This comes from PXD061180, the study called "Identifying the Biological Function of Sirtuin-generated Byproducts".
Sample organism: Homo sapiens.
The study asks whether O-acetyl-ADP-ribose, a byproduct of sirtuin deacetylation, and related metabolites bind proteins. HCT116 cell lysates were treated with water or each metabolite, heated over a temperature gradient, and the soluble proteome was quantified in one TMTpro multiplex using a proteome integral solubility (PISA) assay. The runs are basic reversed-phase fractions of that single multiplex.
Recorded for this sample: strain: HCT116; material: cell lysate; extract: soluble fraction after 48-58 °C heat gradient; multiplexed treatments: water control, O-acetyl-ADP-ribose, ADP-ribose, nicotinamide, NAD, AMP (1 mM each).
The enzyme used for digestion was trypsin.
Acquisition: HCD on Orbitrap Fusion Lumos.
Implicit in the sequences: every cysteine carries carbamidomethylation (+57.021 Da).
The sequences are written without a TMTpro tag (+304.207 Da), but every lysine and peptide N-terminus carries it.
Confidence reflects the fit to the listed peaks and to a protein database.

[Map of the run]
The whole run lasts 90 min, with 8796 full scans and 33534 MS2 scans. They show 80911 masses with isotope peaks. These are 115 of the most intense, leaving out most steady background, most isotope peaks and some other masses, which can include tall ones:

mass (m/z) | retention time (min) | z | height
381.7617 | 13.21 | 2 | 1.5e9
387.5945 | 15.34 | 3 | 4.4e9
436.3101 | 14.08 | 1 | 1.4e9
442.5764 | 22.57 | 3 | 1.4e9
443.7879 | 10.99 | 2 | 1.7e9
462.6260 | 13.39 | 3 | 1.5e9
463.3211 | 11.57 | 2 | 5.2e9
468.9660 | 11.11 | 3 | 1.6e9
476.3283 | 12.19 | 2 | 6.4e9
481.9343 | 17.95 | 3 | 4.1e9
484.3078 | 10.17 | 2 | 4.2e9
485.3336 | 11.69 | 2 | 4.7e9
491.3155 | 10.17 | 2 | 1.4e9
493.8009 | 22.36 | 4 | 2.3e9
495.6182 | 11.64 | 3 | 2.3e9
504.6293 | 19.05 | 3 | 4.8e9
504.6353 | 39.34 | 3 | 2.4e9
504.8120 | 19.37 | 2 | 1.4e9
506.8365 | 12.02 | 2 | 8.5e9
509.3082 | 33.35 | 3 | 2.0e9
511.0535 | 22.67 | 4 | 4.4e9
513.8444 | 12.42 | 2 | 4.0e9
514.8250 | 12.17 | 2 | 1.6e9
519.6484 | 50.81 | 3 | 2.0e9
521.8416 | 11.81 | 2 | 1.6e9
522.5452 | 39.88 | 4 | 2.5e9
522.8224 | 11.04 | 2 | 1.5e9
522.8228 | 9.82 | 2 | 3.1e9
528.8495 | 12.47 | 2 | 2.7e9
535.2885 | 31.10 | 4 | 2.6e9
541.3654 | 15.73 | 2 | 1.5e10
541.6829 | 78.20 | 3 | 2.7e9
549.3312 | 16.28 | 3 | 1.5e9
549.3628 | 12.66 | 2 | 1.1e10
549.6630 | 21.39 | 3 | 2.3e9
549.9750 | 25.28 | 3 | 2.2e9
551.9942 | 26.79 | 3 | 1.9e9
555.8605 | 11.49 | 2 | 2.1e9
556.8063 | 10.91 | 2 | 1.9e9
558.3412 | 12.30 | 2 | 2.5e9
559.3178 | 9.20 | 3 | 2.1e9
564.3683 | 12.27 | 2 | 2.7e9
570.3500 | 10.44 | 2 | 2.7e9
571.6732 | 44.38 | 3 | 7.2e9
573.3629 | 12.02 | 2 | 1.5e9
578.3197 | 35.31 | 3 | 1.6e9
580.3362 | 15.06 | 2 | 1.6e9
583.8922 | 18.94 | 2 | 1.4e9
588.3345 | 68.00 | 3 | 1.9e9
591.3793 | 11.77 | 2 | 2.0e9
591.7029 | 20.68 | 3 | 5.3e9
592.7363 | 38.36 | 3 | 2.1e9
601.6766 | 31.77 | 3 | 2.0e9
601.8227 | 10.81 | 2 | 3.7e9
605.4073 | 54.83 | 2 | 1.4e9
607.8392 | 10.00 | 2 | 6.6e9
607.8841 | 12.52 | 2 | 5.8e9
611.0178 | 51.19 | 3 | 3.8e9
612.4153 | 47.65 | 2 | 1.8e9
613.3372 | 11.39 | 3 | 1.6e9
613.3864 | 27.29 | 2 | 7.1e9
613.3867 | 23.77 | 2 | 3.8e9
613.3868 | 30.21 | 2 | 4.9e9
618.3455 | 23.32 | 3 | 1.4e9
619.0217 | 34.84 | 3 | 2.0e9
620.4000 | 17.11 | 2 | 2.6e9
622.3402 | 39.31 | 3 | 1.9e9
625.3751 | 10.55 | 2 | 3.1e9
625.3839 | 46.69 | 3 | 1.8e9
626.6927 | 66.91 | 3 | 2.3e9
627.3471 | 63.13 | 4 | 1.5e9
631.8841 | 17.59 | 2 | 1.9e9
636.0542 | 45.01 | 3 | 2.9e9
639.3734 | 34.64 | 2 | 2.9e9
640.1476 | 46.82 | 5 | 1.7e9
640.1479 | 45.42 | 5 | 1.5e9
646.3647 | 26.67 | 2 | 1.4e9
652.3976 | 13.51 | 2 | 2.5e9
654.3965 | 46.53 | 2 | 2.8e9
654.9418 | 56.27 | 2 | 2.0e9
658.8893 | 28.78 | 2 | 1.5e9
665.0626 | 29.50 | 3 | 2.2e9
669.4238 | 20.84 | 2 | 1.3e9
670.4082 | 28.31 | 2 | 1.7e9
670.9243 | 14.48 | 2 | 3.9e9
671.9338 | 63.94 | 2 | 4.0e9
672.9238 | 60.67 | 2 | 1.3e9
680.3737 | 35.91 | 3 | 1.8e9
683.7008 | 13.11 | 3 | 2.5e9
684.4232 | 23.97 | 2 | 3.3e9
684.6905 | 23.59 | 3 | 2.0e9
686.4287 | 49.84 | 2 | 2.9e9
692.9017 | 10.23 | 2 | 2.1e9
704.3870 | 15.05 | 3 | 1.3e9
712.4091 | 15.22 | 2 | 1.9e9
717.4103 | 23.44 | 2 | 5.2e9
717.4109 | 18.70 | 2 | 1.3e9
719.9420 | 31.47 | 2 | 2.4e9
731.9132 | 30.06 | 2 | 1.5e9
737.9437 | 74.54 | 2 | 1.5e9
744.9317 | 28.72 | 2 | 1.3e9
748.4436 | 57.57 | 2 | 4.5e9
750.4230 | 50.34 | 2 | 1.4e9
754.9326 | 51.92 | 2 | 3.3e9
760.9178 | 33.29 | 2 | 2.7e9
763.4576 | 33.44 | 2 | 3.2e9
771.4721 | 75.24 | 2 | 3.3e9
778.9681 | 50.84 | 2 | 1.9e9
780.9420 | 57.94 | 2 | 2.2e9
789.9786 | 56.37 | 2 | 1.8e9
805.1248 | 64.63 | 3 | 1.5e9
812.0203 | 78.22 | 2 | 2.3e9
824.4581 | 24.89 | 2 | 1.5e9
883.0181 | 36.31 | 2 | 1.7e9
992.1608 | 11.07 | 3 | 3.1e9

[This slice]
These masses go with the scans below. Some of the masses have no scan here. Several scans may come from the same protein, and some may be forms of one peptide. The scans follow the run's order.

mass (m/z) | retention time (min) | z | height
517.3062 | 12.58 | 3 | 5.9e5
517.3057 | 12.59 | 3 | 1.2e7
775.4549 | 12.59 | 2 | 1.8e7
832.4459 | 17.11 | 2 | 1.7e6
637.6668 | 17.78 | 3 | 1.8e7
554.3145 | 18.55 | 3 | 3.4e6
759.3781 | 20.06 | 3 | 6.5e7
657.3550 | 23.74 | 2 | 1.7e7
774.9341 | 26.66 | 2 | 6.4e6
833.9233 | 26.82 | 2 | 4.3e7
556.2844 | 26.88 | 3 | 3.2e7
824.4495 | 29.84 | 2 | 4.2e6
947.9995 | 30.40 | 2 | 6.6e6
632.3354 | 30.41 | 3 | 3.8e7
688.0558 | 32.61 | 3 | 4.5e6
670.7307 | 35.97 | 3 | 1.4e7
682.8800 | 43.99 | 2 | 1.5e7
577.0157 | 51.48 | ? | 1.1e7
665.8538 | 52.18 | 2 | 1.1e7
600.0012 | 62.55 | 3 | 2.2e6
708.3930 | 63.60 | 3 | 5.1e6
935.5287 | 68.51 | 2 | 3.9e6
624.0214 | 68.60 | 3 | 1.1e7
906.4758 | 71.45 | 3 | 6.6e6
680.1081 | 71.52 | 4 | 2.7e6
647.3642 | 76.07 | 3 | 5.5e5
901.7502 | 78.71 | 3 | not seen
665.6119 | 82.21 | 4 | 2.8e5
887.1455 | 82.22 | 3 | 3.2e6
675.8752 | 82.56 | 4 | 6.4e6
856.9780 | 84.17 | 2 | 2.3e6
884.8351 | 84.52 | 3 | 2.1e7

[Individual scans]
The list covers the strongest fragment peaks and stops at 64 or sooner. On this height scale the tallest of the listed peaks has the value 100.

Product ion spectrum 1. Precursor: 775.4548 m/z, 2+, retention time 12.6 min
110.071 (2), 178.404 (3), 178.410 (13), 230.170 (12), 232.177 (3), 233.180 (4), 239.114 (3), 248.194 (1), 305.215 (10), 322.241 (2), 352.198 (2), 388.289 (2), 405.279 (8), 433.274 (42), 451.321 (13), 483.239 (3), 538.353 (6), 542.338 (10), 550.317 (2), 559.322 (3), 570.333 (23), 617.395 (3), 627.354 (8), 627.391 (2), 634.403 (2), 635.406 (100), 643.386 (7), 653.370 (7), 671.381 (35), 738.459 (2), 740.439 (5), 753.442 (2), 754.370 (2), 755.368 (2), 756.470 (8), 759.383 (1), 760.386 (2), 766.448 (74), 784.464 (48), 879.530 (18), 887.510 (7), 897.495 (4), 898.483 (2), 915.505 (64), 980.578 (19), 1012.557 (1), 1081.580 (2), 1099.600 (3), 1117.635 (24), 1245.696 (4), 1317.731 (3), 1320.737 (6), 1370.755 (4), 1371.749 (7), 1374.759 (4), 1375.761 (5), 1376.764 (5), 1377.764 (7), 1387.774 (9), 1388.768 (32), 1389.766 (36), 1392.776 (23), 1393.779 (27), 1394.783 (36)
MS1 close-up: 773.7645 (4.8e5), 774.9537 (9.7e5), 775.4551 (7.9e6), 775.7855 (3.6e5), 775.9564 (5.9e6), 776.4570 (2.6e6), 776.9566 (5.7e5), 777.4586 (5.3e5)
Peak identities:
451.321  y1
538.353  y2
635.406  y3
766.448  y4
879.530  y5
980.578  y6
1117.635  y7
559.322  y7++
433.274  b1
570.333  b2
671.381  b3
784.464  b4
915.505  b5
1012.557  b6
1099.600  b7
617.395  y3-H2O
550.317  y7-H2O++
653.370  b3-H2O
897.495  b5-H2O
898.483  b5-NH3
1081.580  b7-H2O
405.279  a1
542.338  a2
643.386  a3
756.470  a4
887.510  a5
239.114  int HT
352.198  int HTI
483.239  int HTIM
110.071  imm H
305.215  cleaved tag
Top hit: QHTIMPSK
Confidence in the match: 99%
Protein: S-methyl-5'-thioadenosine phosphorylase (MTAP, Q13126)

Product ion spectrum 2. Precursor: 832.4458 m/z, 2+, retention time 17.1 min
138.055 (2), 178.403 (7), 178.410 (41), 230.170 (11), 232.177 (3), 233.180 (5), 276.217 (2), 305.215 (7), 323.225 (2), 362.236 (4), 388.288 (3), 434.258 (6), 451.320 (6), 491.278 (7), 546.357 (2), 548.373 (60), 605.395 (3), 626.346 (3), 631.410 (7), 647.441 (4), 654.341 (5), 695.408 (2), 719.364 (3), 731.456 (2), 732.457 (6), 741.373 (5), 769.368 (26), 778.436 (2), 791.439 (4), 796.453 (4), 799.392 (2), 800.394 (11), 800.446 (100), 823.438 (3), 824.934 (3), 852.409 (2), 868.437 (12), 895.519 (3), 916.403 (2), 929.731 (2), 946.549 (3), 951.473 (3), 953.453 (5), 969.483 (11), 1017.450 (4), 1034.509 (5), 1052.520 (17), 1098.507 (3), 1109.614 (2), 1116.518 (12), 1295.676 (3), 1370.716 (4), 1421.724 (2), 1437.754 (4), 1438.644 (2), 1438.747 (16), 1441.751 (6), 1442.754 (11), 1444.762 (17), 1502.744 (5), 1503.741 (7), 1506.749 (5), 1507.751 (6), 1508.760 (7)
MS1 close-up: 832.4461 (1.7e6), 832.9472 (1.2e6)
Peak identities: -
Top hit: none found

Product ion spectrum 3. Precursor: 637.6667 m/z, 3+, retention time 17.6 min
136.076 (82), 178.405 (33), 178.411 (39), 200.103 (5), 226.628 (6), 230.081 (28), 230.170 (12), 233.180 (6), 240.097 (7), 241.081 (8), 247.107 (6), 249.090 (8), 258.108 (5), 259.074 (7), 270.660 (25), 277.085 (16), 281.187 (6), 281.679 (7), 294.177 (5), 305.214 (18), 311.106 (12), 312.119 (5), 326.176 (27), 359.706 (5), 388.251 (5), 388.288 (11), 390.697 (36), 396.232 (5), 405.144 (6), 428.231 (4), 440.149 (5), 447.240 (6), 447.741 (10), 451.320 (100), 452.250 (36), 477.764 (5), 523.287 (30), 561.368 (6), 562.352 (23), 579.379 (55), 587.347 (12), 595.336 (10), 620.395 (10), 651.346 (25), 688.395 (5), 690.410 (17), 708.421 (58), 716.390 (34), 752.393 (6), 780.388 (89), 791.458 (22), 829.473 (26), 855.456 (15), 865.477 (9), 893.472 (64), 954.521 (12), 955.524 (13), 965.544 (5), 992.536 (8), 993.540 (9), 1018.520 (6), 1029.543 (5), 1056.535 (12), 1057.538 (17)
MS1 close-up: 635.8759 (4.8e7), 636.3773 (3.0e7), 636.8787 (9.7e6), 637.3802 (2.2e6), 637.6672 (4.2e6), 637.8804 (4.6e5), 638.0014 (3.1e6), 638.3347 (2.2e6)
Peak identities:
451.320  y1
579.379  y2
708.421  y3
855.456  y4
428.231  y4++
1018.520  y5
452.250  b1
523.287  b2
651.346  b3
780.388  b4
893.472  b5
1056.535  b6
561.368  y2-H2O
562.352  y2-NH3
281.679  y2-NH3++
690.410  y3-H2O
791.458  y4-CH4SO
396.232  y4-CH4SO++
954.521  y5-CH4SO
587.347  b3-CH4SO
716.390  b4-CH4SO
829.473  b5-CH4SO
992.536  b6-CH4SO
752.393  a4
865.477  a5
200.103  int AQ
240.097  int QE-H2O
249.090  int M(+15.99)E-CO
258.108  int QE
259.074  int M(+15.99)E-H2O
277.085  int M(+15.99)E
311.106  int YM(+15.99)
405.144  int M(+15.99)EQ
440.149  int YM(+15.99)E
136.076  imm Y
305.214  cleaved tag
955.524  y5-CH4SO isotope
993.540  b6-CH4SO isotope
Top hit: M(+15.99)AQELYM(+15.99)EQK
Confidence in the match: 99%
Protein: Eukaryotic translation initiation factor 3 subunit B (EIF3B, P55884)

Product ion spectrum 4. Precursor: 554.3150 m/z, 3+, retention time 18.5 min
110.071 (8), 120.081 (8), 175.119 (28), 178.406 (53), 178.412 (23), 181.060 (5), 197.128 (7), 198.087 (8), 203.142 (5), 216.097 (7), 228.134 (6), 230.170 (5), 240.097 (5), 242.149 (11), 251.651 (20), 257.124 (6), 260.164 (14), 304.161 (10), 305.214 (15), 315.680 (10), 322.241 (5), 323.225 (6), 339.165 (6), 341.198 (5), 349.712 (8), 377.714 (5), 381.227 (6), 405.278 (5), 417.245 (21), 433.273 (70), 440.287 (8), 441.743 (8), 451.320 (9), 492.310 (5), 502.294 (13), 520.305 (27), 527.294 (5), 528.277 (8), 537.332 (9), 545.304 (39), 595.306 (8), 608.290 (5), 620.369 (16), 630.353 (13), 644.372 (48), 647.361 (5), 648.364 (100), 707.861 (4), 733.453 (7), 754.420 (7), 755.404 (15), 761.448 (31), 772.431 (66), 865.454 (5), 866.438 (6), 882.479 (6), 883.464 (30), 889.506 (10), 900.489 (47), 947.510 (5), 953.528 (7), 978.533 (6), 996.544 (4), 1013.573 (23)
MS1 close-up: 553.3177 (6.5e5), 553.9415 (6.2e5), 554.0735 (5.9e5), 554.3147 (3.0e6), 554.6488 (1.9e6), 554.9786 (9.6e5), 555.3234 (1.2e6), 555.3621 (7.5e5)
Peak identities:
175.119  y1
304.161  y2
417.245  y3
545.304  y4
644.372  y5
772.431  y6
900.489  y7
1013.573  y8
433.273  b1
520.305  b2
648.364  b3
761.448  b4
889.506  b5
527.294  y4-H2O
528.277  y4-NH3
754.420  y6-H2O
755.404  y6-NH3
377.714  y6-H2O++
882.479  y7-H2O
883.464  y7-NH3
441.743  y7-H2O++
996.544  y8-NH3
502.294  b2-H2O
630.353  b3-H2O
405.278  a1
492.310  a2
620.369  a3
733.453  a4
198.087  int SQ-H2O
216.097  int SQ
228.134  int QV
242.149  int QL
257.124  int QQ
305.214  cleaved tag
Top hit: QSQLQQVQLER
Confidence in the match: 99%
Protein: Golgin subfamily A member 3 (GOLGA3, Q08378)

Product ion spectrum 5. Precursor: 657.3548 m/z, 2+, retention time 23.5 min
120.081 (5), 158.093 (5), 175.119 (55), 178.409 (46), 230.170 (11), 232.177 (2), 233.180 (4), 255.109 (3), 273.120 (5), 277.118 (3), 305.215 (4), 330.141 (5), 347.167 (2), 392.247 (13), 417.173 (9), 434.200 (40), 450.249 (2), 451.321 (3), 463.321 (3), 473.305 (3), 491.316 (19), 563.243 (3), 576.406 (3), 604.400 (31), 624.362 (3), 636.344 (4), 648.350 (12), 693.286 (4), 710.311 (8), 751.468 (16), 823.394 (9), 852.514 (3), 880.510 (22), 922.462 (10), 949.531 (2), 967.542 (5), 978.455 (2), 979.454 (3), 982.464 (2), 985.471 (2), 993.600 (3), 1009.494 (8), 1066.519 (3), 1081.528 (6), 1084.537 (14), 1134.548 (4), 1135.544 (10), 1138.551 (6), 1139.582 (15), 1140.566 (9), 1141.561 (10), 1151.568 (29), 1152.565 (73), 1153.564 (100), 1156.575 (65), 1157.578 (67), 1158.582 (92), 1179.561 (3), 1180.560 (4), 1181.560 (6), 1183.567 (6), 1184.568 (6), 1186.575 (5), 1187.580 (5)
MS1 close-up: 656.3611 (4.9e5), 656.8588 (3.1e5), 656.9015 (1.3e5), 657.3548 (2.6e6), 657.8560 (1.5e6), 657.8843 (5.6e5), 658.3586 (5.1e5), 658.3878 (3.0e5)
Peak identities:
175.119  y1
347.167  y3
434.200  y4
563.243  y5
710.311  y6
823.394  y7
922.462  y8
392.247  b1
491.316  b2
604.400  b3
751.468  b4
880.510  b5
967.542  b6
1139.582  b8
158.093  y1-NH3
273.120  y2-NH3
330.141  y3-NH3
417.173  y4-NH3
693.286  y6-NH3
473.305  b2-H2O
949.531  b6-H2O
463.321  a2
576.406  a3
852.514  a5
648.350  precursor-H2O++
120.081  imm F
305.215  cleaved tag
Top hit: SVIFESGDR
Confidence in the match: 99%
Protein: Eukaryotic translation initiation factor 3 subunit B (EIF3B, P55884)

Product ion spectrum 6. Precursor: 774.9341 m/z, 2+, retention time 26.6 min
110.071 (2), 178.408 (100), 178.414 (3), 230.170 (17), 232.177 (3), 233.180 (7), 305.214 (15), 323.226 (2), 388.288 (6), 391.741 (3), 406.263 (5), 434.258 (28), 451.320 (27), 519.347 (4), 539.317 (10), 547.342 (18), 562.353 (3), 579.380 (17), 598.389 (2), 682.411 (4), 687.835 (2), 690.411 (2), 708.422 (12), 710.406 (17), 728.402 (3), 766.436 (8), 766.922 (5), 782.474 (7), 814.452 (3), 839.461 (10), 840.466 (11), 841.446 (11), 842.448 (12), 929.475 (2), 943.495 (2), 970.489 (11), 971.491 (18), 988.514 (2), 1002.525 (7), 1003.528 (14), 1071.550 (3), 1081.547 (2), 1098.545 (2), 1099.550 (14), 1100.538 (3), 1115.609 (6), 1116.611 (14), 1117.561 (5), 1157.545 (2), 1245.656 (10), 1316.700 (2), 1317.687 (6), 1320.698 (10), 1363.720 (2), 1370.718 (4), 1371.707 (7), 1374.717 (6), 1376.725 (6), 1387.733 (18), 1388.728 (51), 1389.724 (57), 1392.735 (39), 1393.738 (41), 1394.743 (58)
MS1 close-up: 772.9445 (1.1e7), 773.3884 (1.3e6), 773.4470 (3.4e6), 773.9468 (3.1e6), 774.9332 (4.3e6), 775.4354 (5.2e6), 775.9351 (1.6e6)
Compared with scan 3, this peptide measures about 362.12 Da lighter. The peaks in common include scan 3's y1, y2 and y3.
Peak identities:
451.320  y1
579.380  y2
708.422  y3
839.461  y4
1002.525  y5
1115.609  y6
434.258  b1
547.342  b2
710.406  b3
841.446  b4
970.489  b5
1098.545  b6
562.353  y2-NH3
690.411  y3-H2O
406.263  a1
519.347  a2
682.411  a3
305.214  cleaved tag
Top hit: ELYMEQK
Confidence in the match: 99%
Protein: Eukaryotic translation initiation factor 3 subunit B (EIF3B, P55884)

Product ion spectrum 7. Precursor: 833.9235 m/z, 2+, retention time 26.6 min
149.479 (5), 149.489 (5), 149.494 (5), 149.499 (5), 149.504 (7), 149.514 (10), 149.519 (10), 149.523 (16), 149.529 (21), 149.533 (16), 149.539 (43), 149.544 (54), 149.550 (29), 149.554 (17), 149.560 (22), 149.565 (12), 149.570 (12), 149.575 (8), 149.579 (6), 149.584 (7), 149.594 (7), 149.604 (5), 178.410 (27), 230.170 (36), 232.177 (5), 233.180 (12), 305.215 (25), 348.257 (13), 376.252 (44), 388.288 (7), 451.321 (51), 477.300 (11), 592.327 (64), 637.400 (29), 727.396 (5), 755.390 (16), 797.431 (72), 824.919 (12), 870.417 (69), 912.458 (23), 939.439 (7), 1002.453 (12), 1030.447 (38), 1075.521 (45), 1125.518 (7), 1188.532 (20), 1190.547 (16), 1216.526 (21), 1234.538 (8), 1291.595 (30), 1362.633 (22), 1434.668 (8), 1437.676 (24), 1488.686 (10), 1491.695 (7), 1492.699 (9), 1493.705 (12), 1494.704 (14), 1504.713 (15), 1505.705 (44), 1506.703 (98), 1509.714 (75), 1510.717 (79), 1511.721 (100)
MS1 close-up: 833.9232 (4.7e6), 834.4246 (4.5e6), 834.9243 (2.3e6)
Peak identities:
451.321  y1
637.400  y2
797.431  y3
912.458  y4
1075.521  y5
1190.547  y6
1291.595  y7
376.252  b1
477.300  b2
592.327  b3
755.390  b4
870.417  b5
1030.447  b6
1216.526  b7
348.257  a1
727.396  a4
1002.453  a6
1188.532  a7
824.919  precursor-H2O++
305.215  cleaved tag
Top hit: ATDYDCWK
Confidence in the match: 99%
Protein: S-methyl-5'-thioadenosine phosphorylase (MTAP, Q13126)

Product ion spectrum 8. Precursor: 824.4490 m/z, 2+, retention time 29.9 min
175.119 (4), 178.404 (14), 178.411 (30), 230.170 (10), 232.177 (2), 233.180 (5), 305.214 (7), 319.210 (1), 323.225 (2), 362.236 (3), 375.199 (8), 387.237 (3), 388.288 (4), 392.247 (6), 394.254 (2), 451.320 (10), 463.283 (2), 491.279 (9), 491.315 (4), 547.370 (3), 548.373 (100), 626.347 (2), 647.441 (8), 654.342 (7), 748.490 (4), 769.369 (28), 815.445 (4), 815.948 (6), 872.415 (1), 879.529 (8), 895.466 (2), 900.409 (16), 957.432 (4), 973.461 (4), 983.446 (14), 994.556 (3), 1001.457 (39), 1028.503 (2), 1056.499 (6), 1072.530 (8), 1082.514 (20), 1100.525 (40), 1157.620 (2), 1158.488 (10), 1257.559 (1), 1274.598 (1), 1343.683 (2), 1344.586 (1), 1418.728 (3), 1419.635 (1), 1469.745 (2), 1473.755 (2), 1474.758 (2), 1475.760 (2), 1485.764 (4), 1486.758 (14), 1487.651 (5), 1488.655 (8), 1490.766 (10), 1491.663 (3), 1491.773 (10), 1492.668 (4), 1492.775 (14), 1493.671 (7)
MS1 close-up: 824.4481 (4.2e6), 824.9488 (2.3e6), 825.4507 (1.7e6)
Peak identities:
451.320  y1
548.373  y2
647.441  y3
748.490  y4
879.529  y5
994.556  y6
1157.620  y7
362.236  b1
491.279  b2
654.342  b3
769.369  b4
900.409  b5
1001.457  b6
1100.525  b7
983.446  b6-H2O
1082.514  b7-H2O
463.283  a2
626.347  a3
872.415  a5
973.461  a6
1072.530  a7
815.445  precursor-H2O++
305.214  cleaved tag
815.948  precursor-H2O++ isotope
Top hit: GEYDMTVPK
Confidence in the match: 99%
Protein: Neuroblast differentiation-associated protein AHNAK (AHNAK, Q09666)

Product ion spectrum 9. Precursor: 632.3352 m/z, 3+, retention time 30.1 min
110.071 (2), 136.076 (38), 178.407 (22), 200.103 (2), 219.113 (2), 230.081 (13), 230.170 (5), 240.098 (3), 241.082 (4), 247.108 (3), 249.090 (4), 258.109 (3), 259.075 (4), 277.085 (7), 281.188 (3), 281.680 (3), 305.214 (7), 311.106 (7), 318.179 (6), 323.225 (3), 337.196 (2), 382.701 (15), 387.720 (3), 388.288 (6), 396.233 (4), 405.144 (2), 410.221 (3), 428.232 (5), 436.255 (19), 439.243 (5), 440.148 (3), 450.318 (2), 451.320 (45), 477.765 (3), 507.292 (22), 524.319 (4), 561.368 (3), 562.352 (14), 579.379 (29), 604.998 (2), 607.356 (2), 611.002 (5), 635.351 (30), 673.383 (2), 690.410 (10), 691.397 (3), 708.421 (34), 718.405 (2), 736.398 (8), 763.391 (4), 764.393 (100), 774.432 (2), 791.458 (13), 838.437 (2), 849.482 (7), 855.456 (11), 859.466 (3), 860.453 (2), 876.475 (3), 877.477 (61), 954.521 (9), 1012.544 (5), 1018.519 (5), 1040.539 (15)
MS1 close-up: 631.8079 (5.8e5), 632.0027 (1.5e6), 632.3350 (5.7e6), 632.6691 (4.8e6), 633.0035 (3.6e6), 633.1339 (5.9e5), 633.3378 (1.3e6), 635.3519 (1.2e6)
Relative to scan 3, this peptide measures about 15.99 Da lighter. The peaks in common include scan 3's y1, y2, y3, y4, y4++ and y5. Shifted by that mass: that scan's b1 to 436.255, b2 to 507.292, b3 to 635.351, b4 to 764.393, b5 to 877.477.
Peak identities:
451.320  y1
579.379  y2
708.421  y3
855.456  y4
428.232  y4++
1018.519  y5
436.255  b1
507.292  b2
635.351  b3
764.393  b4
877.477  b5
1040.539  b6
561.368  y2-H2O
562.352  y2-NH3
281.680  y2-NH3++
690.410  y3-H2O
691.397  y3-NH3
791.458  y4-CH4SO
838.437  y4-NH3
396.233  y4-CH4SO++
954.521  y5-CH4SO
859.466  b5-H2O
860.453  b5-NH3
607.356  a3
736.398  a4
849.482  a5
1012.544  a6
611.002  precursor-CH4SO+++
200.103  int AQ
240.098  int QE-H2O
249.090  int M(+15.99)E-CO
258.109  int QE
259.075  int M(+15.99)E-H2O
277.085  int M(+15.99)E
311.106  int YM(+15.99)
405.144  int M(+15.99)EQ
440.148  int YM(+15.99)E
136.076  imm Y
305.214  cleaved tag
Top hit: MAQELYM(+15.99)EQK
Confidence in the match: 99%
Protein: Eukaryotic translation initiation factor 3 subunit B (EIF3B, P55884)

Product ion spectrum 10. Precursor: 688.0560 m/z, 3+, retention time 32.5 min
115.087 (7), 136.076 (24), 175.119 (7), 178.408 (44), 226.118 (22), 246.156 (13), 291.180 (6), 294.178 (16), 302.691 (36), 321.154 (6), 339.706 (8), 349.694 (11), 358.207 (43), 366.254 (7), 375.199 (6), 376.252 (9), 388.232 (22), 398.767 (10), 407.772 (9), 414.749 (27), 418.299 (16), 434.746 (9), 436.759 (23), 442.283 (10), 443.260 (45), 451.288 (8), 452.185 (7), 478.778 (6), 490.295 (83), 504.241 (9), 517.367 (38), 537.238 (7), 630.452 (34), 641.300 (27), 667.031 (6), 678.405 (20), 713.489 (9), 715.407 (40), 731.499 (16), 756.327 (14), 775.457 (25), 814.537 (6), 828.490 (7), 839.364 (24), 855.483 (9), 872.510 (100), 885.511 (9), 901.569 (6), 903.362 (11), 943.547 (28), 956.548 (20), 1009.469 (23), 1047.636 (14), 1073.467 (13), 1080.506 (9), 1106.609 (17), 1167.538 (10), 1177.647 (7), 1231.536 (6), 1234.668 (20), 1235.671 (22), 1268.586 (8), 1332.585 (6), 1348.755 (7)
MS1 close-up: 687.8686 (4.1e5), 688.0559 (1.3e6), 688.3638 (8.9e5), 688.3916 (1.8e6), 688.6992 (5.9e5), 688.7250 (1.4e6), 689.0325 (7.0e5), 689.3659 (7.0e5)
Peak identities:
175.119  y1
291.180  y5++
678.405  y6
339.706  y6++
775.457  y7
388.232  y7++
872.510  y8
436.759  y8++
943.547  y9
1106.609  y10
1177.647  y11
1234.668  y12
376.252  b1
490.295  b2
715.407  b4
828.490  b5
885.511  b6
956.548  b7
855.483  y8-NH3
226.118  int PQ
136.076  imm Y
1235.671  y12 isotope
Top hit: ANPQLGAYAPPPHVIGR
Confidence in the match: 99%
Protein: Apolipoprotein L2 (APOL2, Q9BQE5)

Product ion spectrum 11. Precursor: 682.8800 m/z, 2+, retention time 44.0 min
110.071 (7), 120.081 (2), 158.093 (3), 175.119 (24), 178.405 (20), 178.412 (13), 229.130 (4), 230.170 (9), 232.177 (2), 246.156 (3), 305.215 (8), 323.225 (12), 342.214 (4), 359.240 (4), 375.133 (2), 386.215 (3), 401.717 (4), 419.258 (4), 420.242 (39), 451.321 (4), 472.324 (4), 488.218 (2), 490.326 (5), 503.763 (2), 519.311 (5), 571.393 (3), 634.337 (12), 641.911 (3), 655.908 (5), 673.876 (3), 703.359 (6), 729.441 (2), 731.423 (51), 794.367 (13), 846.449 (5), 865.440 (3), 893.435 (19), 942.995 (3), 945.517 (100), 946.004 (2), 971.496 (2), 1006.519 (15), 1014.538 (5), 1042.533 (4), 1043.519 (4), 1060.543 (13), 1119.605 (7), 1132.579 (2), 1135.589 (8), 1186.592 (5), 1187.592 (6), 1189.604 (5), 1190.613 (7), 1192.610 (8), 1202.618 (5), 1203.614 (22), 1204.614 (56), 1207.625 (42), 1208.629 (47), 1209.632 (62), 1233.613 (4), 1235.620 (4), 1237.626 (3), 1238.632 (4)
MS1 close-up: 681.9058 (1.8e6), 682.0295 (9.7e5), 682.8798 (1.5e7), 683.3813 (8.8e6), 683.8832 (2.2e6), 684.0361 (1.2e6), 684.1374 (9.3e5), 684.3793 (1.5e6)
Peak identities:
175.119  y1
246.156  y2
359.240  y3
472.324  y4
571.393  y5
731.423  y6
846.449  y7
945.517  y8
420.242  b1
519.311  b2
634.337  b3
794.367  b4
893.435  b5
1006.519  b6
1119.605  b7
158.093  y1-NH3
229.130  y2-NH3
342.214  y3-NH3
865.440  a5
673.876  precursor-H2O++
375.133  int VDC
488.218  int DCVL
305.215  cleaved tag
Top hit: N(+0.98)VDCVLLAR
Confidence in the match: 99%
Protein: S-methyl-5'-thioadenosine phosphorylase (MTAP, Q13126)

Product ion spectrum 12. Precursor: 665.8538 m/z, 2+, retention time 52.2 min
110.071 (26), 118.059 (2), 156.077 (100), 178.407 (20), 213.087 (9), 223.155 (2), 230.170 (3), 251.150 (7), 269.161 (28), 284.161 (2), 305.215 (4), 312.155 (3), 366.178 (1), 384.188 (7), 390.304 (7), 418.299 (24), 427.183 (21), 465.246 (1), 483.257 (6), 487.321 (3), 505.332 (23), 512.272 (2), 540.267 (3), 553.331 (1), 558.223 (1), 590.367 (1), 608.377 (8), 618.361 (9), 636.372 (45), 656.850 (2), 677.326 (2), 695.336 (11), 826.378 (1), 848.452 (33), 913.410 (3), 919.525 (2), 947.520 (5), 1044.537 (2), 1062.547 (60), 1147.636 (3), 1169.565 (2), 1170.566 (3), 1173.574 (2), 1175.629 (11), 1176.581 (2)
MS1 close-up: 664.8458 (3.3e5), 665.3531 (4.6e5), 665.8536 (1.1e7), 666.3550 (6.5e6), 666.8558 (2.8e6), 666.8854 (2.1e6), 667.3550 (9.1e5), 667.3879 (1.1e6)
Peak identities:
156.077  y1
269.161  y2
384.188  y3
483.257  y4
695.336  y6
826.378  y7
913.410  y8
418.299  b1
505.332  b2
636.372  b3
848.452  b5
947.520  b6
1062.547  b7
1175.629  b8
251.150  y2-H2O
366.178  y3-H2O
465.246  y4-H2O
677.326  y6-H2O
487.321  b2-H2O
618.361  b3-H2O
1044.537  b7-H2O
390.304  a1
608.377  a3
919.525  a6
1147.636  a8
656.850  precursor-H2O++
213.087  int PD
312.155  int PDV
427.183  int PDVD
540.267  int PDVDL
110.071  imm H
305.215  cleaved tag
Top hit: ISMPDVDLH
Confidence in the match: 99%
Protein: Neuroblast differentiation-associated protein AHNAK (AHNAK, Q09666)

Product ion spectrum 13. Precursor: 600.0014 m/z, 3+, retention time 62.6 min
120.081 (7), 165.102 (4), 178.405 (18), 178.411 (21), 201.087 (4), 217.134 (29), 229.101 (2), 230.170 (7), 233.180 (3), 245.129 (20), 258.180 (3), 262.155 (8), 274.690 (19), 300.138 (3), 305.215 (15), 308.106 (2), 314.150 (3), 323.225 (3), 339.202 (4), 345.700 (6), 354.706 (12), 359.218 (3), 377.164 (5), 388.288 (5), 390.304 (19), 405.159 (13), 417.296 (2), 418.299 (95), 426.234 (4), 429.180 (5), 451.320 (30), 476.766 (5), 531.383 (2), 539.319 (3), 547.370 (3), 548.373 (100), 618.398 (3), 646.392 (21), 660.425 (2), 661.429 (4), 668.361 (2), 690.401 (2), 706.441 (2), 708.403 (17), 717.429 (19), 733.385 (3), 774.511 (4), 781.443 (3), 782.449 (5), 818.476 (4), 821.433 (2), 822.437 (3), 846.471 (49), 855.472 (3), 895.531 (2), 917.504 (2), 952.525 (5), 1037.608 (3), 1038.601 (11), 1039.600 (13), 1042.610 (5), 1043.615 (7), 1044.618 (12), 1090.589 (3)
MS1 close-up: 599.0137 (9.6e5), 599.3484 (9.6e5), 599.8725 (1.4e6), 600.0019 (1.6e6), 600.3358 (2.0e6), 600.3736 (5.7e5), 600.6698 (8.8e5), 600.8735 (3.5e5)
Peak identities:
451.320  y1
548.373  y2
274.690  y2++
708.403  y3
354.706  y3++
855.472  y4
952.525  y5
476.766  y5++
418.299  b1
646.392  b3
717.429  b4
846.471  b5
1090.589  b7
390.304  a1
618.398  a3
818.476  a5
201.087  int AE
217.134  int PF-CO
229.101  int PM
245.129  int PF
300.138  int PMA
308.106  int FC
405.159  int PFC
429.180  int PMAE
120.081  imm F
305.215  cleaved tag
Top hit: IPMAEPFCPK
Confidence in the match: 99%
Protein: S-methyl-5'-thioadenosine phosphorylase (MTAP, Q13126)

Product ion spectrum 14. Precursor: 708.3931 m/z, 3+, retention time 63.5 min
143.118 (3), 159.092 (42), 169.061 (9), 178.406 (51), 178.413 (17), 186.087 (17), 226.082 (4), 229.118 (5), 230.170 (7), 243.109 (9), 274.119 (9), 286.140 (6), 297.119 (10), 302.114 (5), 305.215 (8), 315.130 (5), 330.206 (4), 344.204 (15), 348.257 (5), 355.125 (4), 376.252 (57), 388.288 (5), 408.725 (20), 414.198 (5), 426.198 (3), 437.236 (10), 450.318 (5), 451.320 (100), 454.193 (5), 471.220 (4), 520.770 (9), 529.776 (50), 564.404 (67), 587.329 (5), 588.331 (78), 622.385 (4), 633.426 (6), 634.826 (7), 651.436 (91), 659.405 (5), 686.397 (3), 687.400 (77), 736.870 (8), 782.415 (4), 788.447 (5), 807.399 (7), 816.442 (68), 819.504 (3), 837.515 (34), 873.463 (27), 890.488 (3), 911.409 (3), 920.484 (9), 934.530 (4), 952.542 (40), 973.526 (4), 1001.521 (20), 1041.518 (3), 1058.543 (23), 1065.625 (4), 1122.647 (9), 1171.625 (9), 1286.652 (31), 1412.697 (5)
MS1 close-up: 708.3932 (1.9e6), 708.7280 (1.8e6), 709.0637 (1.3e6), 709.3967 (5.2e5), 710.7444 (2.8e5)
Peak identities:
451.320  y1
564.404  y2
651.436  y3
837.515  y4
952.542  y5
1065.625  y6
1122.647  y7
376.252  b1
588.331  b3
687.400  b4
816.442  b5
873.463  b6
1001.521  b7
1058.543  b8
1171.625  b9
1286.652  b10
633.426  y3-H2O
819.504  y4-H2O
934.530  y5-H2O
1041.518  b8-NH3
348.257  a1
659.405  a4
788.447  a5
973.526  a7
186.087  int GQ
229.118  int VE
243.109  int GQG
274.119  int WS
286.140  int VEG
297.119  int EGQ-H2O
302.114  int DW
315.130  int EGQ
414.198  int VEGQ
159.092  imm W
305.215  cleaved tag
Top hit: APDVEGQGLDWSLK
Confidence in the match: 99%
Protein: Neuroblast differentiation-associated protein AHNAK (AHNAK, Q09666)

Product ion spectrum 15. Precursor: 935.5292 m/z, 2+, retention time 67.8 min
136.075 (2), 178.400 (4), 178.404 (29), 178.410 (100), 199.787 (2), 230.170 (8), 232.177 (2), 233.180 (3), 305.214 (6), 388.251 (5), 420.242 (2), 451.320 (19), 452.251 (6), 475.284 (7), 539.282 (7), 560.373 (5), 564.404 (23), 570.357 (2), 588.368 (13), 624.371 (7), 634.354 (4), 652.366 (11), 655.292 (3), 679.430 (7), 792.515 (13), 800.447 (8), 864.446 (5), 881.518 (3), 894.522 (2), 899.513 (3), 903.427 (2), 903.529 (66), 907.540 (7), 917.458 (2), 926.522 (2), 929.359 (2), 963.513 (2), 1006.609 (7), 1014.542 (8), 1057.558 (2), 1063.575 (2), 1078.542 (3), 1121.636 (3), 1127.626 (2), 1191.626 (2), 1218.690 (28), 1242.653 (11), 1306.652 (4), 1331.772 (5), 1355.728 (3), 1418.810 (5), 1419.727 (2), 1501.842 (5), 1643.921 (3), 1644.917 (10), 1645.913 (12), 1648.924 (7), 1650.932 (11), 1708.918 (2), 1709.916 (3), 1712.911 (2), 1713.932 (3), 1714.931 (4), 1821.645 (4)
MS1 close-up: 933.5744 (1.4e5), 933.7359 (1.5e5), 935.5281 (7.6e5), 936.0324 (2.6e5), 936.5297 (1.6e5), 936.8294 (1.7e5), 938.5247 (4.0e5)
Peak identities:
451.320  y1
564.404  y2
679.430  y3
792.515  y4
907.540  y5
1006.609  y6
1121.636  y7
1218.690  y8
1331.772  y9
1418.810  y10
452.251  b1
539.282  b2
652.366  b3
864.446  b5
963.513  b6
1078.542  b7
1191.626  b8
1306.652  b9
1419.727  b10
475.284  b2-CH4SO
588.368  b3-CH4SO
634.354  b3-H2O
800.447  b5-CH4SO
899.513  b6-CH4SO
1014.542  b7-CH4SO
1127.626  b8-CH4SO
1242.653  b9-CH4SO
624.371  a3
903.529  precursor-CH4SO++
926.522  precursor-H2O++
655.292  int PDVDLD
305.214  cleaved tag
Top hit: M(+15.99)SLPDVDLDLK
Confidence in the match: 99%
Protein: Neuroblast differentiation-associated protein AHNAK (AHNAK, Q09666)

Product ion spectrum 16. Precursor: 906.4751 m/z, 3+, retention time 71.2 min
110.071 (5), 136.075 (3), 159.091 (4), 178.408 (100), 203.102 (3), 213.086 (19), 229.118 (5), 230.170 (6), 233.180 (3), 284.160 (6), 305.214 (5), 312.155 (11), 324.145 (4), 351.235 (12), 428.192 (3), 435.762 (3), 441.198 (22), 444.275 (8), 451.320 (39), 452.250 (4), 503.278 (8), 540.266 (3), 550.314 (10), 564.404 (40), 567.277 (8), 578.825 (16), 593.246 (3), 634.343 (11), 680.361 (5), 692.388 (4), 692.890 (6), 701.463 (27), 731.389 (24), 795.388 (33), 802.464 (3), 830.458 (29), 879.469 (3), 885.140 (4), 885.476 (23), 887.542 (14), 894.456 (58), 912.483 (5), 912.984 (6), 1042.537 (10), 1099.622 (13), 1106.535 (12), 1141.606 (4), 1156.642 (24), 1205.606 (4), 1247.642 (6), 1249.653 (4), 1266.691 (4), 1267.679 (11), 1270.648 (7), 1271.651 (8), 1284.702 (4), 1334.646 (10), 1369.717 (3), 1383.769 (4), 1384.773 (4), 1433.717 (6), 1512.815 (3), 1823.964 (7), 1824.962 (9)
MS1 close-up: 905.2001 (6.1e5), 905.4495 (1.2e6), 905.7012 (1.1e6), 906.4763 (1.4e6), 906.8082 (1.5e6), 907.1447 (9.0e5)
Peak identities:
451.320  y1
564.404  y2
701.463  y3
351.235  y3++
887.542  y4
444.275  y4++
1099.622  y6
550.314  y6++
1156.642  y7
578.825  y7++
1284.702  y8
1383.769  y9
692.388  y9++
1512.815  y10
1823.964  y13
912.483  y13++
452.250  b1
567.277  b2
680.361  b3
795.388  b4
894.456  b5
1106.535  b7
1205.606  b8
1334.646  b9
1433.717  b10
435.762  y4-NH3++
1266.691  y8-H2O
1267.679  y8-NH3
634.343  y8-NH3++
503.278  b2-CH4SO
731.389  b4-CH4SO
830.458  b5-CH4SO
1042.537  b7-CH4SO
1141.606  b8-CH4SO
1270.648  b9-CH4SO
1369.717  b10-CH4SO
885.140  precursor-CH4SO+++
213.086  int PD
229.118  int DI
312.155  int DVP
324.145  int WH
441.198  int PDVE
540.266  int PDVEV
110.071  imm H
159.091  imm W
305.214  cleaved tag
692.890  y9++ isotope
912.984  y13++ isotope
1271.651  b9-CH4SO isotope
1384.773  y9 isotope
1824.962  y13 isotope
Top hit: M(+15.99)DIDVPDVEVQGPDWHLK
Confidence in the match: 99%
Protein: Neuroblast differentiation-associated protein AHNAK (AHNAK, Q09666)

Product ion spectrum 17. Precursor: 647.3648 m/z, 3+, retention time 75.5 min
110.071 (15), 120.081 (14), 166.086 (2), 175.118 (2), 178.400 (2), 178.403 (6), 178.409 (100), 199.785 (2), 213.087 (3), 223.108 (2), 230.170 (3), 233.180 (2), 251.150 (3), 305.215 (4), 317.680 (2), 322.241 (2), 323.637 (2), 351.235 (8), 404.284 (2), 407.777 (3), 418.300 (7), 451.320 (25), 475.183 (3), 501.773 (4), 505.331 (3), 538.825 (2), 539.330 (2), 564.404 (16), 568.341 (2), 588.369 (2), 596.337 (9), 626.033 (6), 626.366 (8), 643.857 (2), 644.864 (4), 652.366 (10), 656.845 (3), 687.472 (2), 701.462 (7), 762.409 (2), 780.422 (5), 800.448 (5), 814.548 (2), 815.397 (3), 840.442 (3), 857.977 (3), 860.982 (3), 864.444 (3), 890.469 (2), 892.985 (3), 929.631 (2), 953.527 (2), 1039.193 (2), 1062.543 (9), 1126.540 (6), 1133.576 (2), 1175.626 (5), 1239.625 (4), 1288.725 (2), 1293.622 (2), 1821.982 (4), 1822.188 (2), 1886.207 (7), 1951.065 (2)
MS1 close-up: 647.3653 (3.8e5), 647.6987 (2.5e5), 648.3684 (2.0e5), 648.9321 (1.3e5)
Peak identities:
451.320  y1
564.404  y2
701.462  y3
351.235  y3++
814.548  y4
407.777  y4++
538.825  y6++
596.337  y7++
1288.725  y8
644.864  y8++
418.300  b1
505.331  b2
652.366  b3
864.444  b5
1126.540  b7
1239.625  b8
588.369  b3-CH4SO
800.448  b5-CH4SO
1062.543  b7-CH4SO
1175.626  b8-CH4SO
626.033  precursor-CH4SO+++
475.183  int PDFD
110.071  imm H
120.081  imm F
305.215  cleaved tag
539.330  y6++ isotope
626.366  precursor-CH4SO+++ isotope
Top hit: ISM(+15.99)PDFDLHLK
Confidence in the match: 99%
Protein: Neuroblast differentiation-associated protein AHNAK (AHNAK, Q09666)

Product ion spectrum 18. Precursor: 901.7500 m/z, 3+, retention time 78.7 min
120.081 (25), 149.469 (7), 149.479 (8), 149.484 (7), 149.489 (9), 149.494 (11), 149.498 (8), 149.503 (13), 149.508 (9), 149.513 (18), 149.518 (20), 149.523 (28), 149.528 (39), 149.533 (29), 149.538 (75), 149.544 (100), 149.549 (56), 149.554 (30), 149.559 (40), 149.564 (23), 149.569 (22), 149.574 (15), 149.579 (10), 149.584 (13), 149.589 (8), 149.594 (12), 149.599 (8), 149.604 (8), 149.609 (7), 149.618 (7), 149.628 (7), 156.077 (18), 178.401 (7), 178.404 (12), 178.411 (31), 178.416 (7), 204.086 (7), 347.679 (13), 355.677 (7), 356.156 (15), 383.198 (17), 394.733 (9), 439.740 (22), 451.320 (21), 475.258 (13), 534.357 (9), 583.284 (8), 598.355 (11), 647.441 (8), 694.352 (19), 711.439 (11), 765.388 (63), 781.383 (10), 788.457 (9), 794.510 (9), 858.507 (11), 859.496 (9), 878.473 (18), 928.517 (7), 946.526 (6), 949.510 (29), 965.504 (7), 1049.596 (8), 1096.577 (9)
Peak identities:
156.077  y1
356.156  y3
583.284  y5
694.352  b4
765.388  b5
878.473  b6
949.510  b7
1096.577  b8
120.081  imm F
Top hit: SMNGALAFVDTSDCTVM(+15.99)NIAEH
Confidence in the match: 90%
Protein: Eukaryotic translation initiation factor 3 subunit B (EIF3B, P55884)

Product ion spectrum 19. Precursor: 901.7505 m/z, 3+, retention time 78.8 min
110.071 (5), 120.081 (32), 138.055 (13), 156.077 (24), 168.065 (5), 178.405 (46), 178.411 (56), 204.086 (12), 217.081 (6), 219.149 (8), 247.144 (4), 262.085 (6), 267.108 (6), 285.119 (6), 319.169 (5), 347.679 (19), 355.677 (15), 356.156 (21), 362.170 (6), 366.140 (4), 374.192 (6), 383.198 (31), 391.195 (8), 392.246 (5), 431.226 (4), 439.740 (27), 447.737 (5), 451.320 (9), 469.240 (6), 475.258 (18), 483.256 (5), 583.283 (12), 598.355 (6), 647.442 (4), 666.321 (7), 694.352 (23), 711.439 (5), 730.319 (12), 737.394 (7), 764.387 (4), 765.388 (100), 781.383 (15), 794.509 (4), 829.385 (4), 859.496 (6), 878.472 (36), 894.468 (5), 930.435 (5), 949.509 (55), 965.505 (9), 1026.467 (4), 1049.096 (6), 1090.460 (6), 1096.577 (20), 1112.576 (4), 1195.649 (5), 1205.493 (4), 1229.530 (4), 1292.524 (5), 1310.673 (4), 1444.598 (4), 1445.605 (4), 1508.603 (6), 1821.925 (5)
The same precursor as scan 18 and at about the same time. Shared peaks include scan 18's b4, b5, b6, b7, b8, y1, y3 and y5.
Peak identities:
156.077  y1
285.119  y2
356.156  y3
469.240  y4
583.283  y5
730.319  y6
829.385  y7
930.435  y8
1090.460  y9
1205.493  y10
1292.524  y11
1508.603  y13
392.246  b1
694.352  b4
765.388  b5
878.472  b6
949.509  b7
1096.577  b8
1195.649  b9
1310.673  b10
267.108  y2-H2O
666.321  y6-CH4SO
1026.467  y9-CH4SO
1444.598  y13-CH4SO
737.394  a5
217.081  int DT
219.149  int FV-CO
247.144  int FV
262.085  int CT
362.170  int FVD
110.071  imm H
120.081  imm F
1445.605  y13-CH4SO isotope
Top hit: SMNGALAFVDTSDCTVM(+15.99)NIAEH
Confidence in the match: 99%
Protein: Eukaryotic translation initiation factor 3 subunit B (EIF3B, P55884)

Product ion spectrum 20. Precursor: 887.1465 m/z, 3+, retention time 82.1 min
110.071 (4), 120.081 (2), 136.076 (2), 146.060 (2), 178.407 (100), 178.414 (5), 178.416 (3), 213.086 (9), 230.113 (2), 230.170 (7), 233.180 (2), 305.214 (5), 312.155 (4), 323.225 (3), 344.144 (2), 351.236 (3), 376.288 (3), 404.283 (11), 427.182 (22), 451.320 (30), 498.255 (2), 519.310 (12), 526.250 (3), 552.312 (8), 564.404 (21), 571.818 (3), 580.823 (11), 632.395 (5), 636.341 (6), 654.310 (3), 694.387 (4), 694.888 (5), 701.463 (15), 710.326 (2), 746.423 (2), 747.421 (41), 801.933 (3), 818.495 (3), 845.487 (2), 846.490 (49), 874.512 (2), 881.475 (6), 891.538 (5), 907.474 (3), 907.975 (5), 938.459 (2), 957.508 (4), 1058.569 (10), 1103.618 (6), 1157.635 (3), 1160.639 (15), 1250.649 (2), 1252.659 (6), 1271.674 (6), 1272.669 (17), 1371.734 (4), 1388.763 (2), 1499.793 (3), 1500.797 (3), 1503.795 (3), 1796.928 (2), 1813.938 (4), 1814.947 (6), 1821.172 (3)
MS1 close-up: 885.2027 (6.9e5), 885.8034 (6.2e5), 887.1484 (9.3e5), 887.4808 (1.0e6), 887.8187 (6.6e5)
Peak identities:
451.320  y1
564.404  y2
701.463  y3
351.236  y3++
891.538  y4
1103.618  y6
552.312  y6++
1160.639  y7
580.823  y7++
694.387  y9++
1813.938  y13
907.474  y13++
404.283  b1
519.310  b2
632.395  b3
747.421  b4
846.490  b5
1058.569  b7
1157.635  b8
1272.669  b9
1371.734  b10
1499.793  b11
874.512  y4-NH3
571.818  y7-H2O++
1271.674  y8-NH3
636.341  y8-NH3++
1796.928  y13-NH3
376.288  a1
818.495  a5
881.475  precursor-NH3+++
213.086  int PD
312.155  int DVP
344.144  int DID
427.182  int DVPD
526.250  int PDVDV
654.310  int PDVDVQ
110.071  imm H
305.214  cleaved tag
694.888  y9++ isotope
907.975  y13++ isotope
1500.797  b11 isotope
1814.947  y13 isotope
Top hit: VDIDVPDVDVQGPDW(+3.99)HLK
Confidence in the match: 90%
Protein: Neuroblast differentiation-associated protein AHNAK (AHNAK, Q09666)

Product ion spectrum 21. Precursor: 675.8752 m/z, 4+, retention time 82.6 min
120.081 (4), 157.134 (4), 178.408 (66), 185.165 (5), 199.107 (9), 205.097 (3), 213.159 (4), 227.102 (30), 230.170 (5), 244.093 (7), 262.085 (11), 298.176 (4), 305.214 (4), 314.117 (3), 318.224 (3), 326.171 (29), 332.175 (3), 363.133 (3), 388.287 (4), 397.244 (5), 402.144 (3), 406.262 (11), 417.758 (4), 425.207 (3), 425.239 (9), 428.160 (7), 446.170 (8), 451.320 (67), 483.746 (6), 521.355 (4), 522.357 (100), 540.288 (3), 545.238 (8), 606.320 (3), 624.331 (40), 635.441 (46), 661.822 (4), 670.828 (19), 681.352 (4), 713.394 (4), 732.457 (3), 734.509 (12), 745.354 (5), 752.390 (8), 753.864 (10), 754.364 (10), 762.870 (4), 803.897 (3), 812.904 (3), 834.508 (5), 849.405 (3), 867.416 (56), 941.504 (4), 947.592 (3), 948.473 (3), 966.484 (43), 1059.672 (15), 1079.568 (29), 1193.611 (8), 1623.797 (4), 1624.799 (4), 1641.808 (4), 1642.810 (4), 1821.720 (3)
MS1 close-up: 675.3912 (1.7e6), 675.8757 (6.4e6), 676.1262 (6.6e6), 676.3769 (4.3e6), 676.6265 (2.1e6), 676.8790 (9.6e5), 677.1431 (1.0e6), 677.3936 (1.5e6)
Peak identities:
451.320  y1
522.357  y2
635.441  y3
318.224  y3++
734.509  y4
1059.672  y7
406.262  b1
624.331  b2
681.352  b3
752.390  b4
867.416  b5
966.484  b6
1079.568  b7
1193.611  b8
1641.808  b12
606.320  b2-H2O
849.405  b5-H2O
948.473  b6-H2O
1623.797  b12-H2O
1624.799  b12-NH3
185.165  int VI-CO
199.107  int PE-CO
213.159  int VI
227.102  int PE
244.093  int GAD
262.085  int NM(+15.99)
298.176  int TVP
326.171  int VPE
363.133  int NM(+15.99)T
425.239  int VPEV
305.214  cleaved tag
1642.810  b12 isotope
Top hit: TW(+31.99)GADVINM(+15.99)TTVPEVVLAK
Confidence in the match: 90%
Protein: S-methyl-5'-thioadenosine phosphorylase (MTAP, Q13126)

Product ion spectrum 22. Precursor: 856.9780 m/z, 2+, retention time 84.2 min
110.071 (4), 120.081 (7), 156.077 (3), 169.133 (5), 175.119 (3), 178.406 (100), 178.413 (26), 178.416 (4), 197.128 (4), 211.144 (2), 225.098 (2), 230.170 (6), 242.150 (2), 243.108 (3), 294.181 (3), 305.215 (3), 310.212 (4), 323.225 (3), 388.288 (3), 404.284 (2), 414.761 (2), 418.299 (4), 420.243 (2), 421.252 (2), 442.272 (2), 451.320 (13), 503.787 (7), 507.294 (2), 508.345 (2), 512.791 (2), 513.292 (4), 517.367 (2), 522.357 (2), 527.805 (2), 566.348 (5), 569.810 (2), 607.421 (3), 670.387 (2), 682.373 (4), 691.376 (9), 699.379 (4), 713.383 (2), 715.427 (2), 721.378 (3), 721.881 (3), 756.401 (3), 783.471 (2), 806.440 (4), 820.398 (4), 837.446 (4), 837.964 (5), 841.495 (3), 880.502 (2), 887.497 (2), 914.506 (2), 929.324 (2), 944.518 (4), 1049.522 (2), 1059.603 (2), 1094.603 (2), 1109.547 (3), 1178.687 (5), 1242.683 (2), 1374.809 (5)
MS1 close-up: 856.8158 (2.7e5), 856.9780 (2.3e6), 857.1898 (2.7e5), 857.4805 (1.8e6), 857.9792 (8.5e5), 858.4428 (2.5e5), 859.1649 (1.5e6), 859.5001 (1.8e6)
Peak identities:
156.077  y1
243.108  y2
418.299  b1
1059.603  b7
225.098  y2-H2O
841.495  b5-H2O
110.071  imm H
305.215  cleaved tag
Top hit: IQALEAELQAVSH
Confidence in the match: 35%
Protein: Golgin subfamily A member 3 (GOLGA3, Q08378), if the peptide is right

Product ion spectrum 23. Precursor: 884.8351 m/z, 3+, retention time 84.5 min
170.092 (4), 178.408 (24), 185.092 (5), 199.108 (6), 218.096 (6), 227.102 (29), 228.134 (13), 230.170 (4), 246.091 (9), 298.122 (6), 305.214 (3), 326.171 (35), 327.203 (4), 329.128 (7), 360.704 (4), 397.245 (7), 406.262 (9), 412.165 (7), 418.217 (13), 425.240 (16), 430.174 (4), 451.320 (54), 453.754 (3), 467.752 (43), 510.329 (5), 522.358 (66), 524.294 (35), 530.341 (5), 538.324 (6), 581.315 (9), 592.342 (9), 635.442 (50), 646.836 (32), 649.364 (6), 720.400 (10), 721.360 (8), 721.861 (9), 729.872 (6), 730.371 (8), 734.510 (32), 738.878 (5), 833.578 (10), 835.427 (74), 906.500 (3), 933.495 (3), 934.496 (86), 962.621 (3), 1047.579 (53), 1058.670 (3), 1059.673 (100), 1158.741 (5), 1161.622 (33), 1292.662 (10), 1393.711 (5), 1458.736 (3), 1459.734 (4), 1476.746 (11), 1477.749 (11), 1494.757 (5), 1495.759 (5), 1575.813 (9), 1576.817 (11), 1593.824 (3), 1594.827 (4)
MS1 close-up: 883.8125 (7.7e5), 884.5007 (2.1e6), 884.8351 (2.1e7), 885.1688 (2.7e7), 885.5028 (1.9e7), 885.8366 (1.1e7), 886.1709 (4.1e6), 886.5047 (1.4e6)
Relative to scan 21, this peptide measures about 47.99 Da lighter. The peaks in common include scan 21's b1, y1, y2, y3, y4 and y7. Shifted by that mass: that scan's b12 to 1593.824.
Peak identities:
451.320  y1
522.358  y2
635.442  y3
734.510  y4
833.578  y5
962.621  y6
1059.673  y7
530.341  y7++
1158.741  y8
406.262  b1
592.342  b2
649.364  b3
720.400  b4
835.427  b5
934.496  b6
1047.579  b7
1161.622  b8
1292.662  b9
1393.711  b10
1494.757  b11
1593.824  b12
1476.746  b11-H2O
1575.813  b12-H2O
906.500  a6
199.108  int PE-CO
218.096  int NM-CO
227.102  int PE
228.134  int IN
246.091  int NM
326.171  int VPE
327.203  int VIN
425.240  int VPEV
430.174  int WGAD
538.324  int PEVVL
305.214  cleaved tag
1477.749  b11-H2O isotope
1495.759  b11 isotope
1576.817  b12-H2O isotope
1594.827  b12 isotope
Top hit: TWGADVINMTTVPEVVLAK
Confidence in the match: 99%
Protein: S-methyl-5'-thioadenosine phosphorylase (MTAP, Q13126)

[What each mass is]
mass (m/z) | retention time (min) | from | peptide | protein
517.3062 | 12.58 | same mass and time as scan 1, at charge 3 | QHTIMPSK | MTAP
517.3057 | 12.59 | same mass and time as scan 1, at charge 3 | QHTIMPSK | MTAP
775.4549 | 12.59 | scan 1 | QHTIMPSK | MTAP
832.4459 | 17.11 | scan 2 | not assigned | -
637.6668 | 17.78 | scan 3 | M(+15.99)AQELYM(+15.99)EQK | EIF3B
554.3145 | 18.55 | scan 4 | QSQLQQVQLER | GOLGA3
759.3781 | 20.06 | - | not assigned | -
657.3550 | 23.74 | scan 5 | SVIFESGDR | EIF3B
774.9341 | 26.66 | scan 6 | ELYMEQK | EIF3B
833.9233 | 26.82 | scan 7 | ATDYDCWK | MTAP
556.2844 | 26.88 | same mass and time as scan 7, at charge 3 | ATDYDCWK | MTAP
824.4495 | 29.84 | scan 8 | GEYDMTVPK | AHNAK
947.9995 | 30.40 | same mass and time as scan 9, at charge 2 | MAQELYM(+15.99)EQK | EIF3B
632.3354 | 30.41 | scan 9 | MAQELYM(+15.99)EQK | EIF3B
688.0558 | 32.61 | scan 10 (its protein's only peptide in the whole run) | ANPQLGAYAPPPHVIGR | APOL2 (rests on one peptide)
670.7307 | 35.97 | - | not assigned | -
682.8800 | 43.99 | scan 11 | N(+0.98)VDCVLLAR | MTAP
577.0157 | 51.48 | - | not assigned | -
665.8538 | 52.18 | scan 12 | ISMPDVDLH | AHNAK
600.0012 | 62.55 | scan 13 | IPMAEPFCPK | MTAP
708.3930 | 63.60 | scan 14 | APDVEGQGLDWSLK | AHNAK
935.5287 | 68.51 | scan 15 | M(+15.99)SLPDVDLDLK | AHNAK
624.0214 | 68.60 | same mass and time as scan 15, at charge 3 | M(+15.99)SLPDVDLDLK | AHNAK
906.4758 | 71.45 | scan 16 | M(+15.99)DIDVPDVEVQGPDWHLK | AHNAK
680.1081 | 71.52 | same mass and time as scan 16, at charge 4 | M(+15.99)DIDVPDVEVQGPDWHLK | AHNAK
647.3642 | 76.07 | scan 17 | ISM(+15.99)PDFDLHLK | AHNAK
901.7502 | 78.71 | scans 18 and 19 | SMNGALAFVDTSDCTVM(+15.99)NIAEH | EIF3B
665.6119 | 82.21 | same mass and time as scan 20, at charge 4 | VDIDVPDVDVQGPDW(+3.99)HLK | AHNAK
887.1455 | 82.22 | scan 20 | VDIDVPDVDVQGPDW(+3.99)HLK | AHNAK
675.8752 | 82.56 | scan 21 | TW(+31.99)GADVINM(+15.99)TTVPEVVLAK | MTAP
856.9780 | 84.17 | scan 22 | IQALEAELQAVSH (only a guess) | GOLGA3, if the peptide is right
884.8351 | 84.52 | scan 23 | TWGADVINMTTVPEVVLAK | MTAP

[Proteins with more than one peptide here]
- Scans 1, 7, 11, 13, 21 and 23: 5 peptides of S-methyl-5'-thioadenosine phosphorylase (MTAP, Q13126). These scans cover residues 52-60, 64-71, 138-147, 188-206 and 218-225 of its 283 residues.
- Scans 3, 5, 6, 9, 18 and 19: 4 peptides of Eukaryotic translation initiation factor 3 subunit B (EIF3B, P55884). These scans cover residues 307-315, 630-651 and 763-772 of its 814 residues.
- Scans 8, 12, 14, 15, 16, 17 and 20: 7 peptides of Neuroblast differentiation-associated protein AHNAK (AHNAK, Q09666). These scans cover residues 697-705, 859-876, 962-970, 1067-1077, 1112-1125, 2579-2589 and 4170-4187 of its 5890 residues.